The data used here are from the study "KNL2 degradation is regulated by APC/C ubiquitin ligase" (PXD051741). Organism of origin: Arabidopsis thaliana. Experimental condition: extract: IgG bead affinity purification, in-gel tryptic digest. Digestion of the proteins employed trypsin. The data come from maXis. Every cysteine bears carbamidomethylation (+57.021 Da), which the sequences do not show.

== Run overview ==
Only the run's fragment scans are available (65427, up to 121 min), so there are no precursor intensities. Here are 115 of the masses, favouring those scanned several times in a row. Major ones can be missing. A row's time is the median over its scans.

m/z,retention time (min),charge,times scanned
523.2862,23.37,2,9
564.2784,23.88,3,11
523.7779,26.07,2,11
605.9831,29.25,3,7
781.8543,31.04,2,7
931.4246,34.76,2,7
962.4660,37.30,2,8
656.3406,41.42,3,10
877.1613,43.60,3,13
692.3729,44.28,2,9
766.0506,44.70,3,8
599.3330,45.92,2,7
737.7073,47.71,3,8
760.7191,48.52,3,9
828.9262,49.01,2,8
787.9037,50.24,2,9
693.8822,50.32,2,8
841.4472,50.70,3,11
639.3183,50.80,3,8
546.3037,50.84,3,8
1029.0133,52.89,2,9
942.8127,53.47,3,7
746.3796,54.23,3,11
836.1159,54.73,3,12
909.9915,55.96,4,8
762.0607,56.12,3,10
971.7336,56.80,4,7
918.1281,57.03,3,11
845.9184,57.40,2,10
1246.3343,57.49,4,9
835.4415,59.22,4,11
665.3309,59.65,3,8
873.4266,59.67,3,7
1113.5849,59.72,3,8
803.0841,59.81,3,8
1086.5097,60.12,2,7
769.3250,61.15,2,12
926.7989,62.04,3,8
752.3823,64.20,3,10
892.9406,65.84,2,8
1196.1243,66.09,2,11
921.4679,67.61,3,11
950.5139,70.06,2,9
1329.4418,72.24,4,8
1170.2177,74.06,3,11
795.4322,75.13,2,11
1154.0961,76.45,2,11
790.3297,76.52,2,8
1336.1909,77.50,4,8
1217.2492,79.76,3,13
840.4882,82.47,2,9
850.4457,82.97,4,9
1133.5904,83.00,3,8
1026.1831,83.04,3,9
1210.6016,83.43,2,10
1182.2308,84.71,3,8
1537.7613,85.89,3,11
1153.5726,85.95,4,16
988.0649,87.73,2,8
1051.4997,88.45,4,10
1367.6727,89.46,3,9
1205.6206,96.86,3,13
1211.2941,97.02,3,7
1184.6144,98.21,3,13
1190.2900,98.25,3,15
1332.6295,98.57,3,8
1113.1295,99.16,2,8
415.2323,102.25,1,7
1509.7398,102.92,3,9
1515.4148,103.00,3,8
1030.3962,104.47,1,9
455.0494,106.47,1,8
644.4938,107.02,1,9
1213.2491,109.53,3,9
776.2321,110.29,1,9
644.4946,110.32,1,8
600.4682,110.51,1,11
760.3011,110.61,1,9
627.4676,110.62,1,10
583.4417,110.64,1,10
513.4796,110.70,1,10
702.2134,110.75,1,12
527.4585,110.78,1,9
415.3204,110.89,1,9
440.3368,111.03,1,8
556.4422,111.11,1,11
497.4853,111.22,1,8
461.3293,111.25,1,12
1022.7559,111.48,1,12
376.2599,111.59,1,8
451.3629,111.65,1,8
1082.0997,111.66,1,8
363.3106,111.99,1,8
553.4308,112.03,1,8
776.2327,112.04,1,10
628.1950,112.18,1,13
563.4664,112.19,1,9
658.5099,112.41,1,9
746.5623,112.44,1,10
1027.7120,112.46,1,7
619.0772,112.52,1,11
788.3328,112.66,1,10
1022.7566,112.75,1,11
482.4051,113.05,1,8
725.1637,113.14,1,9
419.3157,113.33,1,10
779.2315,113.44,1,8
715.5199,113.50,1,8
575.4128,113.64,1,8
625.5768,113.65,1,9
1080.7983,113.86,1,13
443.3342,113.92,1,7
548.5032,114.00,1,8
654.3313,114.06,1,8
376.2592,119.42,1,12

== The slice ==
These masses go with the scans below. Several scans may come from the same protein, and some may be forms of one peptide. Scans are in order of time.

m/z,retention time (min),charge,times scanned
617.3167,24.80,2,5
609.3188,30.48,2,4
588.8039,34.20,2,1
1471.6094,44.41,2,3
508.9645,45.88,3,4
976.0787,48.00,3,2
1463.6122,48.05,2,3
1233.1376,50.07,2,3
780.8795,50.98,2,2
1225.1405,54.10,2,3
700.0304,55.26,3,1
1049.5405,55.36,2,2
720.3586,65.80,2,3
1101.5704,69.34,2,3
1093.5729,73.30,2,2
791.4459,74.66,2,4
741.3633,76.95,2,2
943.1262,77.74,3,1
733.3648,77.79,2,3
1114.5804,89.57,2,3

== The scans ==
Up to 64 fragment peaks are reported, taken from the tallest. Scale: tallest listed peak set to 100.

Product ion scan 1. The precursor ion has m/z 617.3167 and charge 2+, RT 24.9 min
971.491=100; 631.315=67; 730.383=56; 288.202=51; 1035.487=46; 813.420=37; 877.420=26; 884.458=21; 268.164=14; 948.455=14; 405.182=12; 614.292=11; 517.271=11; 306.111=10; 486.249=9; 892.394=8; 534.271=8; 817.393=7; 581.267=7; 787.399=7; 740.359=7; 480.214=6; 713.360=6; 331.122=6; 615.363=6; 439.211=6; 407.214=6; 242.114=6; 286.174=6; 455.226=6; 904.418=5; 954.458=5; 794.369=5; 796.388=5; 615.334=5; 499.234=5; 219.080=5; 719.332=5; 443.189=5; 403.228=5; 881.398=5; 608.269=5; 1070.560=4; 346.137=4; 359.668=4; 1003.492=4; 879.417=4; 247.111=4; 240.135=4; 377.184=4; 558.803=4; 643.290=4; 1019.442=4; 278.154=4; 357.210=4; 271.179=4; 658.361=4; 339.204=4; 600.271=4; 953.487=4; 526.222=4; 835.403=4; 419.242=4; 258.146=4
Fragment assignments:
- y9-64, 971.49
- y5, 631.32
- y6, 730.38
- y2, 288.20
- y9, 1035.49
- y7-64, 813.42
- y7, 877.42
- y8-64, 884.46
- b3-18, 268.16
- y8, 948.46
- int VSAM(+15.99), 405.18
- y5-17, 614.29
- y4, 517.27
- int SAM(+15.99), 306.11
- y6-17, 713.36
- y7^2, 439.21
- y7-64^2, 407.21
- b3, 286.17
- int AM(+15.99), 219.08
- int VNND, 443.19
- y3, 403.23
- y10-64, 1070.56
- int M(+15.99)V, 247.11
- int VSA-18, 240.14
- b4, 357.21
- y2-17, 271.18
- b4-18, 339.20
- int VSA, 258.15
Rank 1: VVSAM(+15.99)VNNDLR
How sure: 0.99
Probably co-isolated: FSDSSVQSDMK (2+, m/z 615.77): y2 278.15, y4 480.21, y5 608.27, y7 794.37, y8 881.40

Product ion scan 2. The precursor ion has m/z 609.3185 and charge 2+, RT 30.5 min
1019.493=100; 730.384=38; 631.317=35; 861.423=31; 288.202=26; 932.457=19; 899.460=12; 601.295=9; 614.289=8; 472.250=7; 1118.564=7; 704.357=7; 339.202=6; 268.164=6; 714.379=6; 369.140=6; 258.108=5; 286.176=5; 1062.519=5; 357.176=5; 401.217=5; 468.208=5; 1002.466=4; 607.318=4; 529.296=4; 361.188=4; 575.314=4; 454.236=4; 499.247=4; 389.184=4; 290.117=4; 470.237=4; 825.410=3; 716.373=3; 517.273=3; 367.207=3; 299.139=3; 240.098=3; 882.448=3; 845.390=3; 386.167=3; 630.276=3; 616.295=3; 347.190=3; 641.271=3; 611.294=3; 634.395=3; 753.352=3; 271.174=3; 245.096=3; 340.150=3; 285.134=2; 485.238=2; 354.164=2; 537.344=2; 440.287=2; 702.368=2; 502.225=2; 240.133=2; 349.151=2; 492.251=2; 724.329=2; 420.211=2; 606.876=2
Against scan 1, this peptide measures about 16.00 Da lighter. Shared peaks include that scan's b3, y2, y4, y5 and y6. Moved by the same mass: that scan's y7 to 861.42, y8 to 932.46, y9 to 1019.49.
Fragment assignments:
- y9, 1019.49
- y6, 730.38
- y5, 631.32
- y7, 861.42
- y2, 288.20
- y8, 932.46
- y5-17, 614.29
- y10, 1118.56
- b4-18, 339.20
- b3-18, 268.16
- b3, 286.18
- y9-17, 1002.47
- int VSAM, 389.18
- int SAM, 290.12
- y4, 517.27
- y2-17, 271.17
Rank 1: VVSAMVNNDLR
How sure: 0.99

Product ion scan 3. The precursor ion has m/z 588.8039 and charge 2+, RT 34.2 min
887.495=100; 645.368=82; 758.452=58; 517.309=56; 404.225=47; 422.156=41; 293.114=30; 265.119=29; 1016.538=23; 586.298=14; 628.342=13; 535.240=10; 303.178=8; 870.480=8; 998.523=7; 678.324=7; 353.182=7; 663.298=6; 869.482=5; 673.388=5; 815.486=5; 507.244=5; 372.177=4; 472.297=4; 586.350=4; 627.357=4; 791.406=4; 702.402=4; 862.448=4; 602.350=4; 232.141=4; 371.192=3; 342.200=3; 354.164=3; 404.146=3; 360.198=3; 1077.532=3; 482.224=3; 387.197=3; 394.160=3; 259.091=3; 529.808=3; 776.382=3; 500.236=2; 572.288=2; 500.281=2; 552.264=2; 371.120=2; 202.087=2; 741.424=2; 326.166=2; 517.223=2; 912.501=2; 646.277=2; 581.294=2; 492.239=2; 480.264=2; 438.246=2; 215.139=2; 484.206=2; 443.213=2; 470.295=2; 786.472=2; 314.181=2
Fragment assignments:
- y5, 678.32
- y6, 791.41
- y7, 862.45
- y10, 1077.53
- y6-18^2, 387.20
- y4, 492.24
Rank 1: VGGTALWESTR
How sure: 0.65

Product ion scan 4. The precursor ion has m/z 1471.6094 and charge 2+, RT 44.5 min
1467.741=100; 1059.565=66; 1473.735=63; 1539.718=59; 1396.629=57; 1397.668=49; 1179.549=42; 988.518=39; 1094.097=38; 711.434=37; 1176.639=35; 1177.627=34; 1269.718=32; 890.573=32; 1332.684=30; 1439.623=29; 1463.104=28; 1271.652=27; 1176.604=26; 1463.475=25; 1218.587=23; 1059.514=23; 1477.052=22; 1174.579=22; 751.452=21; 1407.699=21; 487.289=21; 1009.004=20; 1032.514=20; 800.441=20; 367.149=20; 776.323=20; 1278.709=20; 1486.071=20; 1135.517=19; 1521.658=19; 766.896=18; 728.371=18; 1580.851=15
Fragment assignments:
- y9, 1059.57
- precursor-17^2, 1463.10
- y10, 1174.58
- y4, 487.29
Rank 1: GEETQEM(+15.99)QEEEEESSDPVFDNAIQR
How sure: 0.60

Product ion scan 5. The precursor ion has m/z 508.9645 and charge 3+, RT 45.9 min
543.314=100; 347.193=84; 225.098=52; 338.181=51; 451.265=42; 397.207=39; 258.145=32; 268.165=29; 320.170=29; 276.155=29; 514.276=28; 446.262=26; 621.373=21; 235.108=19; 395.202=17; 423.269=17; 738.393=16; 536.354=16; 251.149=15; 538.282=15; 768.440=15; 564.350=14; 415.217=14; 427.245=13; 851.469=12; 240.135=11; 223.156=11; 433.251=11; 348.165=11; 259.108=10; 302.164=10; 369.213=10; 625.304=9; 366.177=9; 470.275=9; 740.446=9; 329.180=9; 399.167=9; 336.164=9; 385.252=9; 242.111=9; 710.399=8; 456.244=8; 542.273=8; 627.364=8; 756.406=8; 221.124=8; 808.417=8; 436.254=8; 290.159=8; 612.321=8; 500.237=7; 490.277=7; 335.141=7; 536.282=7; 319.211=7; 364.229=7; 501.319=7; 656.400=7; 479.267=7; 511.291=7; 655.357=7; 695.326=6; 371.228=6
Fragment assignments:
- y5, 543.31
- y3, 347.19
- int ISH, 338.18
- b4, 451.27
- int PVAE, 397.21
- y2-18, 258.15
- int PVA, 268.17
- int ISH-18, 320.17
- y2, 276.16
- y4, 446.26
- b6, 621.37
- int SHLG, 395.20
- a4, 423.27
- a5, 536.35
- b7, 768.44
- b5, 564.35
- b8-18, 851.47
- b4-18, 433.25
- a7, 740.45
- y3-18, 329.18
- y6, 656.40
Rank 1: LISHLGFTLPVAEK
How sure: 0.99

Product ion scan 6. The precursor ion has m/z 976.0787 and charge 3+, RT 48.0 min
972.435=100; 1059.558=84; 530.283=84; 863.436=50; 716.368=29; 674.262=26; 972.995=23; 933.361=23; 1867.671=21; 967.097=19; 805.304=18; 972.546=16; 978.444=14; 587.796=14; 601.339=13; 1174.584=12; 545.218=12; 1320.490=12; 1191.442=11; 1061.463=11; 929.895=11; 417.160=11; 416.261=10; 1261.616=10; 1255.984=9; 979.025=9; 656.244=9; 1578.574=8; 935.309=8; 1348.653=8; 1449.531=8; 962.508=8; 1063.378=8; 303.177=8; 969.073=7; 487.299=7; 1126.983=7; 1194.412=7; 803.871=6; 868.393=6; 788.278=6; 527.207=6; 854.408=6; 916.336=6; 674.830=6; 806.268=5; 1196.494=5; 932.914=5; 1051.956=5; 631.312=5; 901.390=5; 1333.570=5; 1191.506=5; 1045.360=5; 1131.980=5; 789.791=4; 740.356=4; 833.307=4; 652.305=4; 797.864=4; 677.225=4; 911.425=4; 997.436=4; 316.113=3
Fragment assignments:
- y9, 1059.56
- y9^2, 530.28
- y7, 863.44
- y6, 716.37
- b6, 674.26
- b8, 933.36
- b16, 1867.67
- b7, 805.30
- y10^2, 587.80
- y5, 601.34
- y10, 1174.58
- b5, 545.22
- b11, 1320.49
- b10, 1191.44
- y18^2, 1061.46
- b4, 417.16
- y3, 416.26
- y11, 1261.62
- b13, 1578.57
- y12, 1348.65
- b12, 1449.53
- y8, 962.51
- y2, 303.18
- y4, 487.30
- y19^2, 1126.98
- y14^2, 803.87
- y15^2, 868.39
- b7-17, 788.28
- b5-18, 527.21
- b8-17, 916.34
- y12^2, 674.83
- y16^2, 932.91
- y11^2, 631.31
- y20^2, 1191.51
- y17^2, 997.44
- b3, 316.11
Rank 1: GEETQEMQEEEEESSDPVFDNAIQR
How sure: 0.99

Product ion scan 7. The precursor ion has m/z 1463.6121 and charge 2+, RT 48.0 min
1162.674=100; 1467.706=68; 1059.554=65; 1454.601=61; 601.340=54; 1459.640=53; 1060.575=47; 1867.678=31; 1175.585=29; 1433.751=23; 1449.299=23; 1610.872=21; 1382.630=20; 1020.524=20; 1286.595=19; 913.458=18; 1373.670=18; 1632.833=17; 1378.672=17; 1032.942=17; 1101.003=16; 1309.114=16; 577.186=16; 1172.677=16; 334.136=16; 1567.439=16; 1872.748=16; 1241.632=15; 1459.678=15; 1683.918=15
Same neutral mass as scan 6, at another charge and at about the same time. Recurring here: scan 6's b16, y5 and y9.
Fragment assignments:
- y9, 1059.55
- precursor-18^2, 1454.60
- y5, 601.34
- b16, 1867.68
- y13-18, 1459.68
Rank 1: GEETQEMQEEEEESSDPVFDNAIQR
How sure: 0.60

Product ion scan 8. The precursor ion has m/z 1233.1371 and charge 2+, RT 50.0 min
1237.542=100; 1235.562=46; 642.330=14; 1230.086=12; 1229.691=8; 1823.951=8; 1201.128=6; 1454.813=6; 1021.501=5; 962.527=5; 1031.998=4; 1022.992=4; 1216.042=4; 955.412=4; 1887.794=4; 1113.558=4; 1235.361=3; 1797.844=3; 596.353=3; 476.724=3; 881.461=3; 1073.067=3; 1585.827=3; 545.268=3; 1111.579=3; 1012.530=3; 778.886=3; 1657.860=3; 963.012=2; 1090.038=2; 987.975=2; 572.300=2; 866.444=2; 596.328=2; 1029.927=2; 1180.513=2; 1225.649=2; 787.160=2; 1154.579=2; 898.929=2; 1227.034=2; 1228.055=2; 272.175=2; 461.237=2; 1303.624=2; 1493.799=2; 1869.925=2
Fragment assignments:
- b6, 642.33
- y19, 1823.95
- y11, 1113.56
- y6, 596.35
- b9, 881.46
- y10, 1012.53
- y2, 272.18
- b19, 1869.93
Rank 1: M(+15.99)PQVVAPAAGPIGFTPM(+15.99)ATPGVAPR
How sure: 0.90

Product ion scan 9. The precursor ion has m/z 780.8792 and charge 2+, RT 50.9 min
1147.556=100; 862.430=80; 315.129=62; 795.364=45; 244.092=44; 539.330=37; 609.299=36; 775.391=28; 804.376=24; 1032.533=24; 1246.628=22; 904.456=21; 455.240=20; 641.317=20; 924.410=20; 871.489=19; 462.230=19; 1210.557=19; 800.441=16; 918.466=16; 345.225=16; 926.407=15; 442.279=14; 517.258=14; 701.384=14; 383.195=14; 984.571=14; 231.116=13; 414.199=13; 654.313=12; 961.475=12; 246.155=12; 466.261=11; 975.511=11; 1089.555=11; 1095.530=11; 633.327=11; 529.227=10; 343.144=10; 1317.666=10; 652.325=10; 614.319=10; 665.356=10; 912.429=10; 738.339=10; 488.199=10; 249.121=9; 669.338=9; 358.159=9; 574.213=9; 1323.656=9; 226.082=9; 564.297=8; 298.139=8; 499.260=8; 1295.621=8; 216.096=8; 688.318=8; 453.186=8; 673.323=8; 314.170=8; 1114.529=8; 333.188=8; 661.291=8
Fragment assignments:
- y11, 1147.56
- y8, 862.43
- b3, 315.13
- b2, 244.09
- y7, 775.39
- y10, 1032.53
- y12, 1246.63
- y3, 345.23
- b4, 414.20
- y9, 975.51
- b5, 529.23
- y13, 1317.67
- b2-18, 226.08
- a2, 216.10
Rank 1: DQAVDGLSSDLN(+0.98)GIR
How sure: 0.95

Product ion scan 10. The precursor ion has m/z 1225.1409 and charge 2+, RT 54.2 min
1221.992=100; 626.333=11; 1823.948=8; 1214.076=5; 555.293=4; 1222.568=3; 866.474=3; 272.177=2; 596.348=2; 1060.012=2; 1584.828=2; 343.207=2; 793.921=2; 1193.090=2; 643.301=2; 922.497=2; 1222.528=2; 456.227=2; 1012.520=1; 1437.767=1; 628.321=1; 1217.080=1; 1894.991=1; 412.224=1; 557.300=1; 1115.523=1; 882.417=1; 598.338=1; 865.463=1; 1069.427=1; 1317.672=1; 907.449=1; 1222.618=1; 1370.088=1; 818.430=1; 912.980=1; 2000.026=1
Relative to scan 8, this peptide measures about 15.99 Da lighter. The peaks in common include that scan's y2, y6, y10 and y19. Moved by the same mass: that scan's b6 to 626.33, b9 to 865.46.
Fragment assignments:
- b6, 626.33
- y19, 1823.95
- b5, 555.29
- y2, 272.18
- y6, 596.35
- y16, 1584.83
- y3, 343.21
- b10, 922.50
- b4, 456.23
- y10, 1012.52
- b15, 1437.77
- y20, 1894.99
- a6, 598.34
- b9, 865.46
- y13, 1317.67
Rank 1: MPQVVAPAAGPIGFTPM(+15.99)ATPGVAPR
How sure: 0.90

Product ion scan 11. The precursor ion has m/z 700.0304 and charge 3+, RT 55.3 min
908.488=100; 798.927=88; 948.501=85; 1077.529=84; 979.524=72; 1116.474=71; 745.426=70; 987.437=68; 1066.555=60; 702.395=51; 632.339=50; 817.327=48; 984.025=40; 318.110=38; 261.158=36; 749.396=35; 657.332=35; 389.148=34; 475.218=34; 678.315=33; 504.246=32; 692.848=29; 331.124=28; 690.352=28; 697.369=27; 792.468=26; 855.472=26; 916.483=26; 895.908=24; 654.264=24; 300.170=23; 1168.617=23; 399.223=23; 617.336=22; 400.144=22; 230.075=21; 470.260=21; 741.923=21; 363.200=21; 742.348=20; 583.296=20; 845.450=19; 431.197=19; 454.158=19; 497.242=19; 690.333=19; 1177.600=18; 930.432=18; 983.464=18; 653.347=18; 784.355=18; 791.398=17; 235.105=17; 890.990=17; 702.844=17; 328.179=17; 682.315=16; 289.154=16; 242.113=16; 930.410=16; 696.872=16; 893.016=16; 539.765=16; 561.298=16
Fragment assignments:
- y15^2, 798.93
- y18^2, 948.50
- y10, 1077.53
- y19^2, 984.03
- b3, 318.11
- y14^2, 749.40
- y12^2, 657.33
- b4, 389.15
- y4-17, 475.22
- y5, 678.32
- y13^2, 692.85
- y16^2, 855.47
- int DALV, 399.22
- y3, 363.20
- b6-18, 583.30
- y6, 791.40
- y17^2, 890.99
Rank 1: MADALVIAHVGGTALWESTR
How sure: 0.99

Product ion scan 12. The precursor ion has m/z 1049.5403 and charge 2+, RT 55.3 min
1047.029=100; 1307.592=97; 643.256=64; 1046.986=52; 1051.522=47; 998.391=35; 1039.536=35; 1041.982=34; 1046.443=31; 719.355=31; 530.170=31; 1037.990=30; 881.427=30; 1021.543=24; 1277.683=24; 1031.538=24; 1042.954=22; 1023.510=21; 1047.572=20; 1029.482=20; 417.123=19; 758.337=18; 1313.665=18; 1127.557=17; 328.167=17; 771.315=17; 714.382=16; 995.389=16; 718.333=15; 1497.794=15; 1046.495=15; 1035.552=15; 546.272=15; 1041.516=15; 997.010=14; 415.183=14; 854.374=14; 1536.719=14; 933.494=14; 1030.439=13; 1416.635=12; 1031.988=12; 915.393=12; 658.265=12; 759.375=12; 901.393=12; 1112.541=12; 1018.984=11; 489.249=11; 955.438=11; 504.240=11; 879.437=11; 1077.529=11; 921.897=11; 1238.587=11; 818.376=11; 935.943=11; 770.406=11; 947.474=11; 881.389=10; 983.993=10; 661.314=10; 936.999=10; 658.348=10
Fragment assignments:
- b10, 1021.54
- y12, 1313.67
- b7, 714.38
- y14, 1497.79
- y10, 1077.53
Rank 1: MADALVIAHVGGTALWESTR
How sure: 0.60

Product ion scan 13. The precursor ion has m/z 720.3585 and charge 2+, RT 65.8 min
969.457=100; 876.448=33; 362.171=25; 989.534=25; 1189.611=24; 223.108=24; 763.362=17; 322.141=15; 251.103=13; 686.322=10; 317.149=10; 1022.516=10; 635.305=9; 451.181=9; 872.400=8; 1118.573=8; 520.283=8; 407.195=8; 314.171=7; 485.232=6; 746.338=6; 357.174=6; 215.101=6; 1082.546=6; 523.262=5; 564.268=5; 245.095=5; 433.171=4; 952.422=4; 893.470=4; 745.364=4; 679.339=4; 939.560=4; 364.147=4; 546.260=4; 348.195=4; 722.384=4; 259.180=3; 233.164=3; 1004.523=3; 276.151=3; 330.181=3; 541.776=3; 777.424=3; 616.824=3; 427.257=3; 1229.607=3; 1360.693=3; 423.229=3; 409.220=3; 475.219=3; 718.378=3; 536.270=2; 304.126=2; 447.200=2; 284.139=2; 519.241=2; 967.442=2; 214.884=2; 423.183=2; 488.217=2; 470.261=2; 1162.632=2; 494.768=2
Fragment assignments:
- y7, 876.45
- y8, 989.53
- y10, 1189.61
- a2, 223.11
- y6, 763.36
- b3, 322.14
- b2, 251.10
- y5, 635.31
- b4, 451.18
- y9, 1118.57
- y4, 520.28
- y3, 407.20
- int AEL, 314.17
- y6-17, 746.34
- int LQD, 357.17
- b5, 564.27
- b4-18, 433.17
- y6-18, 745.36
- int YAE, 364.15
- b5-18, 546.26
- y2, 276.15
- int AELL, 427.26
- a5, 536.27
- b3-18, 304.13
- a4, 423.18
- int QDLM, 488.22
- int LLQD, 470.26
Rank 1: SYAELLQDLMEK
How sure: 0.99

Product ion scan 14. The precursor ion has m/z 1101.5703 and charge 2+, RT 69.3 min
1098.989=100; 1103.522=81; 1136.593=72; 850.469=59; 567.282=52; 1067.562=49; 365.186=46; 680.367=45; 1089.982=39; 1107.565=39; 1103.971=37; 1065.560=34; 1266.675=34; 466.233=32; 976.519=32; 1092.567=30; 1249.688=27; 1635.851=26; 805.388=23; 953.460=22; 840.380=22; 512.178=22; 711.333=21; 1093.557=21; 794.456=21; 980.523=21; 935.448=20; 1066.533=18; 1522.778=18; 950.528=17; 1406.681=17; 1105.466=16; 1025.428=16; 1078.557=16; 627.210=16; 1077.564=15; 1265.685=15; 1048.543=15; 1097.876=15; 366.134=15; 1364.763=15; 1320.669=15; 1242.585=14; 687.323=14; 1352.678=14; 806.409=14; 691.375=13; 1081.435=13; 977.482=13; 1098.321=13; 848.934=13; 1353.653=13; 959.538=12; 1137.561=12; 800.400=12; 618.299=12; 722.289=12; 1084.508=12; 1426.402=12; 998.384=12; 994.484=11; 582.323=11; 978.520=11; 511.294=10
Fragment assignments:
- y11, 1136.59
- y8, 850.47
- y5, 567.28
- y3, 365.19
- y6, 680.37
- y10, 1065.56
- y4, 466.23
- precursor-18^2, 1092.57
- y12, 1249.69
- b15, 1635.85
- b8, 953.46
- b7, 840.38
- b6, 711.33
- b8-18, 935.45
- b9, 1066.53
- b14, 1522.78
- b9-18, 1048.54
- b12, 1352.68
- b10, 1137.56
- y9, 978.52
Rank 1: LFESYAEILASQGLLTTAM(+15.99)K
How sure: 0.99

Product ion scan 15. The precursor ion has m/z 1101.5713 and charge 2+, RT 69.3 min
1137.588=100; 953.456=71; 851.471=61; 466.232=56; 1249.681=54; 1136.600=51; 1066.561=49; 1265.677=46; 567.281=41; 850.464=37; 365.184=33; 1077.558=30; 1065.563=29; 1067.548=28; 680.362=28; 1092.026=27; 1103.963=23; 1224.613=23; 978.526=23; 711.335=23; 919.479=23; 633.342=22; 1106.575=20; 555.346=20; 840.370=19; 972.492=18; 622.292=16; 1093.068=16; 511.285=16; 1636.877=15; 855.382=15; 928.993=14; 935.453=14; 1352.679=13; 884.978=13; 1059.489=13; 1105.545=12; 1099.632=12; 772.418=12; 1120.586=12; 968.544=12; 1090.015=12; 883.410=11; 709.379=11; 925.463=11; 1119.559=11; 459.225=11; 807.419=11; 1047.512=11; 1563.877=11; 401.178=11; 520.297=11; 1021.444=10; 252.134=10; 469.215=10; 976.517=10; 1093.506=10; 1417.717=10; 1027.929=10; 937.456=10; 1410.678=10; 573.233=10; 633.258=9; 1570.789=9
The same precursor as scan 14 and at about the same time. The peaks in common include scan 14's y4, y5, y6, y8, y9, y10, y11 and y12.
Fragment assignments:
- b10, 1137.59
- b8, 953.46
- y4, 466.23
- y12, 1249.68
- y11, 1136.60
- b9, 1066.56
- y5, 567.28
- y8, 850.46
- y3, 365.18
- y10, 1065.56
- y6, 680.36
- b11, 1224.61
- y9, 978.53
- b6, 711.34
- b7, 840.37
- b5-18, 622.29
- precursor-17^2, 1093.07
- b8-18, 935.45
- b12, 1352.68
- a8, 925.46
- b10-18, 1119.56
- b4-18, 459.23
Rank 1: LFESYAEILASQGLLTTAM(+15.99)K
How sure: 0.99

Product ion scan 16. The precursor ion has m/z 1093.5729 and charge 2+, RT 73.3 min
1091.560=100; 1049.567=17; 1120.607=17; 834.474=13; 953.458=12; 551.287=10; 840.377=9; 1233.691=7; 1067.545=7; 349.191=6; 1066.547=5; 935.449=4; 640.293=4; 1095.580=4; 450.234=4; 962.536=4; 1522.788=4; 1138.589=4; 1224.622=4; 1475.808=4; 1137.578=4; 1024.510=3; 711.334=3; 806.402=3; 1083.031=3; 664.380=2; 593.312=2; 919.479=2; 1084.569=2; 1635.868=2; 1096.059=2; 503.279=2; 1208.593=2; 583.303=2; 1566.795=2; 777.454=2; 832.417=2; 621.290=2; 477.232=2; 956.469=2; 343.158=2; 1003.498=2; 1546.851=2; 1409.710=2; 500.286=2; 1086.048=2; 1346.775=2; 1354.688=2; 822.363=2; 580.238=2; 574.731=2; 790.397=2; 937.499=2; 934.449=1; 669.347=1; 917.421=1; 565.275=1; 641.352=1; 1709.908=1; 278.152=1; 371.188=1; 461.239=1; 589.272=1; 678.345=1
Relative to scan 14, the neutral mass is about 15.99 Da lighter. Shared peaks include scan 14's b6, b7, b8, b9, b10, b14 and b15. Moved by the same mass: scan 14's y3 to 349.19, y4 to 450.23, y5 to 551.29, y6 to 664.38, y8 to 834.47.
Fragment assignments:
- y10, 1049.57
- y11, 1120.61
- y8, 834.47
- b8, 953.46
- y5, 551.29
- b7, 840.38
- y12, 1233.69
- y3, 349.19
- b9, 1066.55
- b8-18, 935.45
- b5, 640.29
- y4, 450.23
- y9, 962.54
- b14, 1522.79
- b10+i, 1138.59
- b11, 1224.62
- y14, 1475.81
- b10, 1137.58
- b6, 711.33
- y6, 664.38
- precursor-18^2, 1084.57
- b15, 1635.87
- y7, 777.45
- b4, 477.23
- y15, 1546.85
- b13, 1409.71
- y13, 1346.78
- b7-18, 822.36
- y16, 1709.91
- y2, 278.15
Rank 1: LFESYAEILASQGLLTTAMK
How sure: 0.99

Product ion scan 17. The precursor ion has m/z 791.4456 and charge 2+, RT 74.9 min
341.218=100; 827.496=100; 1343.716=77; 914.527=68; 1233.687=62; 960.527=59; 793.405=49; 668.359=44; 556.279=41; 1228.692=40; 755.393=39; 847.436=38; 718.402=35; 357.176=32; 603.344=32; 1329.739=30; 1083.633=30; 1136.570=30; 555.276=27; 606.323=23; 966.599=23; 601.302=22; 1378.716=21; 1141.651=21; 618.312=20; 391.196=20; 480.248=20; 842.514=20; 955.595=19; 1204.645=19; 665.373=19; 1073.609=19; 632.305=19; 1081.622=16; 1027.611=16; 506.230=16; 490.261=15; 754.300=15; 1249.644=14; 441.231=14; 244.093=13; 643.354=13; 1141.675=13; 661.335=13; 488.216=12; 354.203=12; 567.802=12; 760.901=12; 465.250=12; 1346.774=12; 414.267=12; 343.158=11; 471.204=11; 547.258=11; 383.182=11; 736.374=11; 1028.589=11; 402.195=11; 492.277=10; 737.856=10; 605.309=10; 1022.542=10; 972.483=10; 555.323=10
Fragment assignments:
- y7, 827.50
- y13, 1343.72
- y8, 914.53
- b7, 668.36
- y12, 1228.69
- b8, 755.39
- b6, 555.28
- y11, 1141.65
- b5-18, 480.25
- y9, 1027.61
- b4, 441.23
- b3, 354.20
Rank 1: (+26.02)-VLDSGGLSPELSILR
How sure: 0.40

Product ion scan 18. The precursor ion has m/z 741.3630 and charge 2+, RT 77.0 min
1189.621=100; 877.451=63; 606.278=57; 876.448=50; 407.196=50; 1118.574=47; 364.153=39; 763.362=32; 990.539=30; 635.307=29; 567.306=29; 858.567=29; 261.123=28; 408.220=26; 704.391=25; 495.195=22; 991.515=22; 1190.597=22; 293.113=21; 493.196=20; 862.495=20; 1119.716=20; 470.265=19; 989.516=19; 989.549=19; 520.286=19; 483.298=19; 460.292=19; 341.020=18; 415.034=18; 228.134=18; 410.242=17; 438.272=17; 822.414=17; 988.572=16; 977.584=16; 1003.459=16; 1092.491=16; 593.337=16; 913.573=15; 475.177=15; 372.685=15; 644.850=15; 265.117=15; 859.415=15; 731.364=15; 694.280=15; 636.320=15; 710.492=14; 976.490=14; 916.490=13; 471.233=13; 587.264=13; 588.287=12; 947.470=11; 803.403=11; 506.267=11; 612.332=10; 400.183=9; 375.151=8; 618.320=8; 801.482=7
Against scan 13, this peptide measures about 42.01 Da heavier. The peaks in common include scan 13's y3, y4, y5, y6, y7, y8, y9 and y10. Moved by the same mass: scan 13's b2 to 293.11, b3 to 364.15, b4 to 493.20, b5 to 606.28.
Fragment assignments:
- y10, 1189.62
- b5, 606.28
- y7, 876.45
- y3, 407.20
- y9, 1118.57
- b3, 364.15
- y6, 763.36
- y5, 635.31
- b2, 293.11
- b4, 493.20
- int LLQD, 470.27
- y8, 989.55
- y4, 520.29
- b4-18, 475.18
- a2, 265.12
- y7-17, 859.42
Rank 1: (+42.01)-SYAELLQDLMEK
How sure: 0.85

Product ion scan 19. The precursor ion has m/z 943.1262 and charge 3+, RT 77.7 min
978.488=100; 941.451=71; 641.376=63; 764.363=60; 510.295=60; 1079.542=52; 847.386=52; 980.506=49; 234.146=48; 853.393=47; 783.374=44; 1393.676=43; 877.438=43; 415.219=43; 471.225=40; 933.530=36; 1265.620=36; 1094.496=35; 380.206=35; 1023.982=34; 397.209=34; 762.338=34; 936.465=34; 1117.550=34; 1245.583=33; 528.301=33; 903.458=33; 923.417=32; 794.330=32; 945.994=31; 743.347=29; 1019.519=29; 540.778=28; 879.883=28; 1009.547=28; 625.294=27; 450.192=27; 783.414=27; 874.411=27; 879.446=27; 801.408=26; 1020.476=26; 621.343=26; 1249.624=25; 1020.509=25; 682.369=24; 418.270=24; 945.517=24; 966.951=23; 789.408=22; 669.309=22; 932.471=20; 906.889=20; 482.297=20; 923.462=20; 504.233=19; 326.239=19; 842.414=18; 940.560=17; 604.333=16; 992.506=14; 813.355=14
Fragment assignments:
- y9, 978.49
- b6, 641.38
- y7, 764.36
- b5-18, 510.30
- y10, 1079.54
- y2, 234.15
- y12, 1393.68
- y8, 877.44
- b4, 415.22
- y11, 1265.62
- b4-18, 397.21
- b5, 528.30
- b7-18, 783.41
- b7, 801.41
- y4, 418.27
- y6, 604.33
Rank 1: ETLALLCTFAQGEQWTTLCDALASK
How sure: 0.99

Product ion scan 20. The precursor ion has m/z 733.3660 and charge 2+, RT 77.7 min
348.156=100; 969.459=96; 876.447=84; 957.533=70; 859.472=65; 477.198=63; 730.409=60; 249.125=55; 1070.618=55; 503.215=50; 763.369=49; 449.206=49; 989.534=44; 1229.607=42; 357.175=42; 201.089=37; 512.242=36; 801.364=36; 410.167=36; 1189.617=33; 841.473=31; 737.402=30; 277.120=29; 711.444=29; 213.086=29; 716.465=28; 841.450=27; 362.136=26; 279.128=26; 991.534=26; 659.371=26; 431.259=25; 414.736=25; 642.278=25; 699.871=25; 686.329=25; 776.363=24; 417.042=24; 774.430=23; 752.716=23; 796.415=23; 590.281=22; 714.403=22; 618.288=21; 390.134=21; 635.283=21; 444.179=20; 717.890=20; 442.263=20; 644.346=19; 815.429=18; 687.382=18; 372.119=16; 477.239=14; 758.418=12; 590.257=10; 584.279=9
Fragment assignments:
- b3, 348.16
- y7, 876.45
- b4, 477.20
- a2, 249.13
- y6, 763.37
- a4, 449.21
- y8, 989.53
- int LQD, 357.18
- y10, 1189.62
- b2, 277.12
- b5, 590.28
- y5-17, 618.29
Rank 1: (+26.02)-SYAELLQDLMEK
How sure: 0.35

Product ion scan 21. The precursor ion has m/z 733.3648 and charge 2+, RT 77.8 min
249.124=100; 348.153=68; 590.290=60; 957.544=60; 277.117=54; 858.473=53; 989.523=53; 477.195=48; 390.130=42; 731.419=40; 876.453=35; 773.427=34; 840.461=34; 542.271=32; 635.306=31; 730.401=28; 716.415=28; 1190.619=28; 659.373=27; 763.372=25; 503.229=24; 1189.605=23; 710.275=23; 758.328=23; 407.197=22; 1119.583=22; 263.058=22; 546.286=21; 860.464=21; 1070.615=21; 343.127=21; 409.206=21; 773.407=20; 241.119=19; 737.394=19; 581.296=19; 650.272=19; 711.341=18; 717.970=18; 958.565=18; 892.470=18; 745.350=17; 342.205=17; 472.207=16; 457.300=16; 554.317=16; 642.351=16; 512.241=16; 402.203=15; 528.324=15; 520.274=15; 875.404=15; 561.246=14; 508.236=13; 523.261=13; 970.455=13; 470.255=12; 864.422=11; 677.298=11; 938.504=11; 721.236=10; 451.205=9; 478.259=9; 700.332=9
Compared with scan 13, the neutral mass is about 26.01 Da heavier. Recurring here: scan 13's y3, y4, y5, y6, y7, y8 and y10. Moved by the same mass: that scan's b2 to 277.12, b3 to 348.15, b4 to 477.20, b5 to 590.29.
Fragment assignments:
- a2, 249.12
- b3, 348.15
- b5, 590.29
- b2, 277.12
- y8, 989.52
- b4, 477.20
- y7, 876.45
- y5, 635.31
- y6, 763.37
- y10, 1189.61
- y3, 407.20
- y6-18, 745.35
- y4, 520.27
- int LLQD, 470.26
Rank 1: (+26.02)-SYAELLQDLMEK
How sure: 0.90

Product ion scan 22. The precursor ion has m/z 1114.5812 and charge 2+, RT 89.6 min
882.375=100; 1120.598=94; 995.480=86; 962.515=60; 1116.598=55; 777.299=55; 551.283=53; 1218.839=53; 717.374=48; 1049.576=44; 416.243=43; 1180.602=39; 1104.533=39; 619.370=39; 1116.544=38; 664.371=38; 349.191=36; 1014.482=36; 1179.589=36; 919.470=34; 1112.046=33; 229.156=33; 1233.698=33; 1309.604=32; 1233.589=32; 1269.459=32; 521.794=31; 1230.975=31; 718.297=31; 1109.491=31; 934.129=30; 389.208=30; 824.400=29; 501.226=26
Fragment assignments:
- b7, 882.38
- y11, 1120.60
- b8, 995.48
- y9, 962.52
- y5, 551.28
- y10, 1049.58
- b10+i, 1180.60
- y6, 664.37
- y3, 349.19
- b10, 1179.59
- y12, 1233.70
- b4-18, 501.23
Rank 1: (+42.01)-LFESYAEILASQGLLTTAMK
How sure: 0.30

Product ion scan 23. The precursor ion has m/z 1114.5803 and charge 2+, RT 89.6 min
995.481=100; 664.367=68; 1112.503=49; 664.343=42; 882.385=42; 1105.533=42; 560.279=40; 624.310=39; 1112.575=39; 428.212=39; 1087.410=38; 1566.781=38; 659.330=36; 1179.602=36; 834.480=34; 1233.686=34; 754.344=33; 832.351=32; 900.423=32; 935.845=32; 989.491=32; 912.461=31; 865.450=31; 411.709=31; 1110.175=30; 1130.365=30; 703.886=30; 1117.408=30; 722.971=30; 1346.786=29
Fragment assignments:
- b8, 995.48
- y6, 664.37
- b7, 882.39
- b10, 1179.60
- y8, 834.48
- y12, 1233.69
- y13, 1346.79
Rank 1: (+42.01)-LFESYAEILASQGLLTTAMK
How sure: 0.35

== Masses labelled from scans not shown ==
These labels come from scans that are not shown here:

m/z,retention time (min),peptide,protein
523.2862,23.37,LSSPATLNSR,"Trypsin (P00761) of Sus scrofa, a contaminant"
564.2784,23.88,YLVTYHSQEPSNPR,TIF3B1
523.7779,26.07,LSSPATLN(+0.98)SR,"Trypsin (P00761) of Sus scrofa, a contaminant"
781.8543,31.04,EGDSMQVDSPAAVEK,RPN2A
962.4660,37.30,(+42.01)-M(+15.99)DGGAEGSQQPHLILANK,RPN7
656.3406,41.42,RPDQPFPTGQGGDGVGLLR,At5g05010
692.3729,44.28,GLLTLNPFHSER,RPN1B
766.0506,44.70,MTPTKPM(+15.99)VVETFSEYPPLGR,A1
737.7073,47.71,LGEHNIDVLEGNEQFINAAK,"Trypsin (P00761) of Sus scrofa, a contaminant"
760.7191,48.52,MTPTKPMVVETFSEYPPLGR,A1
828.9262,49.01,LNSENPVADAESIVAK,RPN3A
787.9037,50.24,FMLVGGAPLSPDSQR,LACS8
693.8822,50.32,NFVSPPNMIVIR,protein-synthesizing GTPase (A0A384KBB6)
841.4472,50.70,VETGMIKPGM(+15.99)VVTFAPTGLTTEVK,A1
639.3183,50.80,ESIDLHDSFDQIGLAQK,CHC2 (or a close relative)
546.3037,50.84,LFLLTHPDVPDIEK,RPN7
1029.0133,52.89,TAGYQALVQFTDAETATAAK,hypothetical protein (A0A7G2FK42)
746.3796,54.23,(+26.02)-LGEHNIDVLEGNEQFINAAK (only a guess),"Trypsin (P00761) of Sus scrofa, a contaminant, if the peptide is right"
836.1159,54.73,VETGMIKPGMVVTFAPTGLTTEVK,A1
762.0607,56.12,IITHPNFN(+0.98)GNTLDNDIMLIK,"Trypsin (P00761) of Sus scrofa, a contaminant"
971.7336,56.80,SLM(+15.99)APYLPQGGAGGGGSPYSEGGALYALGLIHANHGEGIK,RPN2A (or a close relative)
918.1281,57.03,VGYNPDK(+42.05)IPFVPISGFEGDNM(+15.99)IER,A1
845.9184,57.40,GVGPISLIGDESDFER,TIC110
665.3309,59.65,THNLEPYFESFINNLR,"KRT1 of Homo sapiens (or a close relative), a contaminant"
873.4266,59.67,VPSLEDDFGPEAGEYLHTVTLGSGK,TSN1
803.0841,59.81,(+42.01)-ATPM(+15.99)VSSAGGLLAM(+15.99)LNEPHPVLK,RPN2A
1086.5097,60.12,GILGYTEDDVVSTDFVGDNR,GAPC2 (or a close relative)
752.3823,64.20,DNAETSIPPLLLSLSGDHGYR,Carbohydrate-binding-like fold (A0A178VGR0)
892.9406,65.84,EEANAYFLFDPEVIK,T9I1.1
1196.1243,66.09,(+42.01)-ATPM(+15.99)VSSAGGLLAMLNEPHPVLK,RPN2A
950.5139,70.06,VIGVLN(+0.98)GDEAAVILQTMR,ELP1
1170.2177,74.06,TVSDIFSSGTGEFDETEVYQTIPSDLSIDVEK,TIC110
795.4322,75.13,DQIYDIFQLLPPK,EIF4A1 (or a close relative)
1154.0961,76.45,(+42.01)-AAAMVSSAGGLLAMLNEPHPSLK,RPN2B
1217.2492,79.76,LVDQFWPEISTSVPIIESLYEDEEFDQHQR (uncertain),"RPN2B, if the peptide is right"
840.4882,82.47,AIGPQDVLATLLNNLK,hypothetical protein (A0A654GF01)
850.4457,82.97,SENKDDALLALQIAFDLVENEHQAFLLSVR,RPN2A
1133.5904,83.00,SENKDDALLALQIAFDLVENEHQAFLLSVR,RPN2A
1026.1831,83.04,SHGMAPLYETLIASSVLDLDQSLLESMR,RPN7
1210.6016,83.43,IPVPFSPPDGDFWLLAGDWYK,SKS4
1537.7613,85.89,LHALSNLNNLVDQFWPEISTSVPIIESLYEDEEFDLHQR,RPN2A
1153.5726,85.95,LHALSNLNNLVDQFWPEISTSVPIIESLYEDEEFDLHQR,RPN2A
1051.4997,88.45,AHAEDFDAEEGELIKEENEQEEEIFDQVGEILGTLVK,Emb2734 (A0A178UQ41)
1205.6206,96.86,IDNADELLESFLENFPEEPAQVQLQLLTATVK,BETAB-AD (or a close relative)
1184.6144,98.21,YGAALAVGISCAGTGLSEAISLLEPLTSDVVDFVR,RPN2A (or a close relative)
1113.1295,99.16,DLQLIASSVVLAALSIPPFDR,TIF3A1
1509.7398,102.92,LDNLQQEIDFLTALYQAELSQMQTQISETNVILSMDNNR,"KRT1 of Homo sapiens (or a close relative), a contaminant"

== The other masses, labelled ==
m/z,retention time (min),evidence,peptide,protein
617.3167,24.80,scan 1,VVSAM(+15.99)VNNDLR,SEC31B
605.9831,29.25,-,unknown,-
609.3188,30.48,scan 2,VVSAMVNNDLR,SEC31B
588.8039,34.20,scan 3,VGGTALWESTR (uncertain),"SEC31B, if the peptide is right"
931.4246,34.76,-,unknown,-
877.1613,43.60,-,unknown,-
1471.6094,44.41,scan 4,GEETQEM(+15.99)QEEEEESSDPVFDNAIQR (uncertain),"SEC31B, if the peptide is right"
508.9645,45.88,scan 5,LISHLGFTLPVAEK,SEC31B
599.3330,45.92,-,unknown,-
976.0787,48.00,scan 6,GEETQEMQEEEEESSDPVFDNAIQR,SEC31B
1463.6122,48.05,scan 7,GEETQEMQEEEEESSDPVFDNAIQR (uncertain),"SEC31B, if the peptide is right"
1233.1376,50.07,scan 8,M(+15.99)PQVVAPAAGPIGFTPM(+15.99)ATPGVAPR,SEC31B
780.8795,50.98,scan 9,DQAVDGLSSDLN(+0.98)GIR,SEC31B
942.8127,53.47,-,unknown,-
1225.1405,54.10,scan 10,MPQVVAPAAGPIGFTPM(+15.99)ATPGVAPR,SEC31B
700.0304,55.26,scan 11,MADALVIAHVGGTALWESTR,SEC31B
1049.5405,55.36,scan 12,MADALVIAHVGGTALWESTR (uncertain),"SEC31B, if the peptide is right"
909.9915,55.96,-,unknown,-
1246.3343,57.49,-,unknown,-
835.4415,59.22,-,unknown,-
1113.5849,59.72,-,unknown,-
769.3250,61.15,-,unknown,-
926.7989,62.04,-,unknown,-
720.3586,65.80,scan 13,SYAELLQDLMEK,SEC31B
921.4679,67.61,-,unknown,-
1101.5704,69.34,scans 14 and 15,LFESYAEILASQGLLTTAM(+15.99)K,SEC31B
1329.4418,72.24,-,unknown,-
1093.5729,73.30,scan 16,LFESYAEILASQGLLTTAMK,SEC31B
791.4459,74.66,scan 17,(+26.02)-VLDSGGLSPELSILR (only a guess),"SEC31B, if the peptide is right"
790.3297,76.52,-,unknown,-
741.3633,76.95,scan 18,(+42.01)-SYAELLQDLMEK,SEC31B
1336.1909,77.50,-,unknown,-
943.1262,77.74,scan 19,ETLALLCTFAQGEQWTTLCDALASK,SEC31B
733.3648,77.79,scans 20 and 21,(+26.02)-SYAELLQDLMEK,SEC31B
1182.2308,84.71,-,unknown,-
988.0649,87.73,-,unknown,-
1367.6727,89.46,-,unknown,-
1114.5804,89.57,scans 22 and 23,(+42.01)-LFESYAEILASQGLLTTAMK (only a guess),"SEC31B, if the peptide is right"
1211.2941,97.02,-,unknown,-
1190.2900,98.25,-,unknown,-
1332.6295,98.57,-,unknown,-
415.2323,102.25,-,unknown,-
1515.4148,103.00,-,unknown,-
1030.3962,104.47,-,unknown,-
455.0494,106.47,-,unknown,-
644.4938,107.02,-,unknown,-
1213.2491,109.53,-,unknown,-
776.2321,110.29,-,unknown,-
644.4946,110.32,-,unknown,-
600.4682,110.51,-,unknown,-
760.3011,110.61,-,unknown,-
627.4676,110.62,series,"probably a PEG-type polymer or detergent, in a series with steps of C2H4O",-
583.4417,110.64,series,"probably a PEG-type polymer or detergent, in a series with steps of C2H4O",-
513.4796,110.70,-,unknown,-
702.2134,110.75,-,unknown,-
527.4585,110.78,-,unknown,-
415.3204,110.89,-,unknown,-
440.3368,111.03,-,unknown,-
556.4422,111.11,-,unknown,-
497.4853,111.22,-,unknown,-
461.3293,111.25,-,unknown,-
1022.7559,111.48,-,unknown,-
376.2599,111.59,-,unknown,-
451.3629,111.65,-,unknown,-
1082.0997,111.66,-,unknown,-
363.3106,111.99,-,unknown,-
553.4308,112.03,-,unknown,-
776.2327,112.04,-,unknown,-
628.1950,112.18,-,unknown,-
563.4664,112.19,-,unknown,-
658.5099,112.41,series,"probably a PEG-type polymer or detergent, in a series with steps of C2H4O",-
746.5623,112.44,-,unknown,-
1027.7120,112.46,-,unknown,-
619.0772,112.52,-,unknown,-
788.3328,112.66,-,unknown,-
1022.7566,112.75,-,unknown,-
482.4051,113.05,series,"probably a PEG-type polymer or detergent, in a series with steps of C2H4O",-
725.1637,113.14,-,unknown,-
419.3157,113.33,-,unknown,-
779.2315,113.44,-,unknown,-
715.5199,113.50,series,"probably a PEG-type polymer or detergent, in a series with steps of C2H4O",-
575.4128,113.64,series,"probably a PEG-type polymer or detergent, in a series with steps of C2H4O",-
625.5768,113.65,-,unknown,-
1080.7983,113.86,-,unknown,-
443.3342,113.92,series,"probably a PEG-type polymer or detergent, in a series with steps of C2H4O",-
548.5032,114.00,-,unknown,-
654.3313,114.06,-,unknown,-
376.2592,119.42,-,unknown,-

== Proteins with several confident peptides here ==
- Scans 1, 2, 5, 6, 8, 9, 10, 11, 13, 14, 15, 16, 18, 19 and 21: 9 peptides of Protein transport protein SEC31 homolog B (SEC31B, Q8L611). These scans cover residues 460-488, 546-570, 590-609, 623-633, 646-670, 709-720, 740-759 and 934-958 of its 1104 residues. Scans 3, 4, 7, 12, 17, 20, 22 and 23 may belong here too.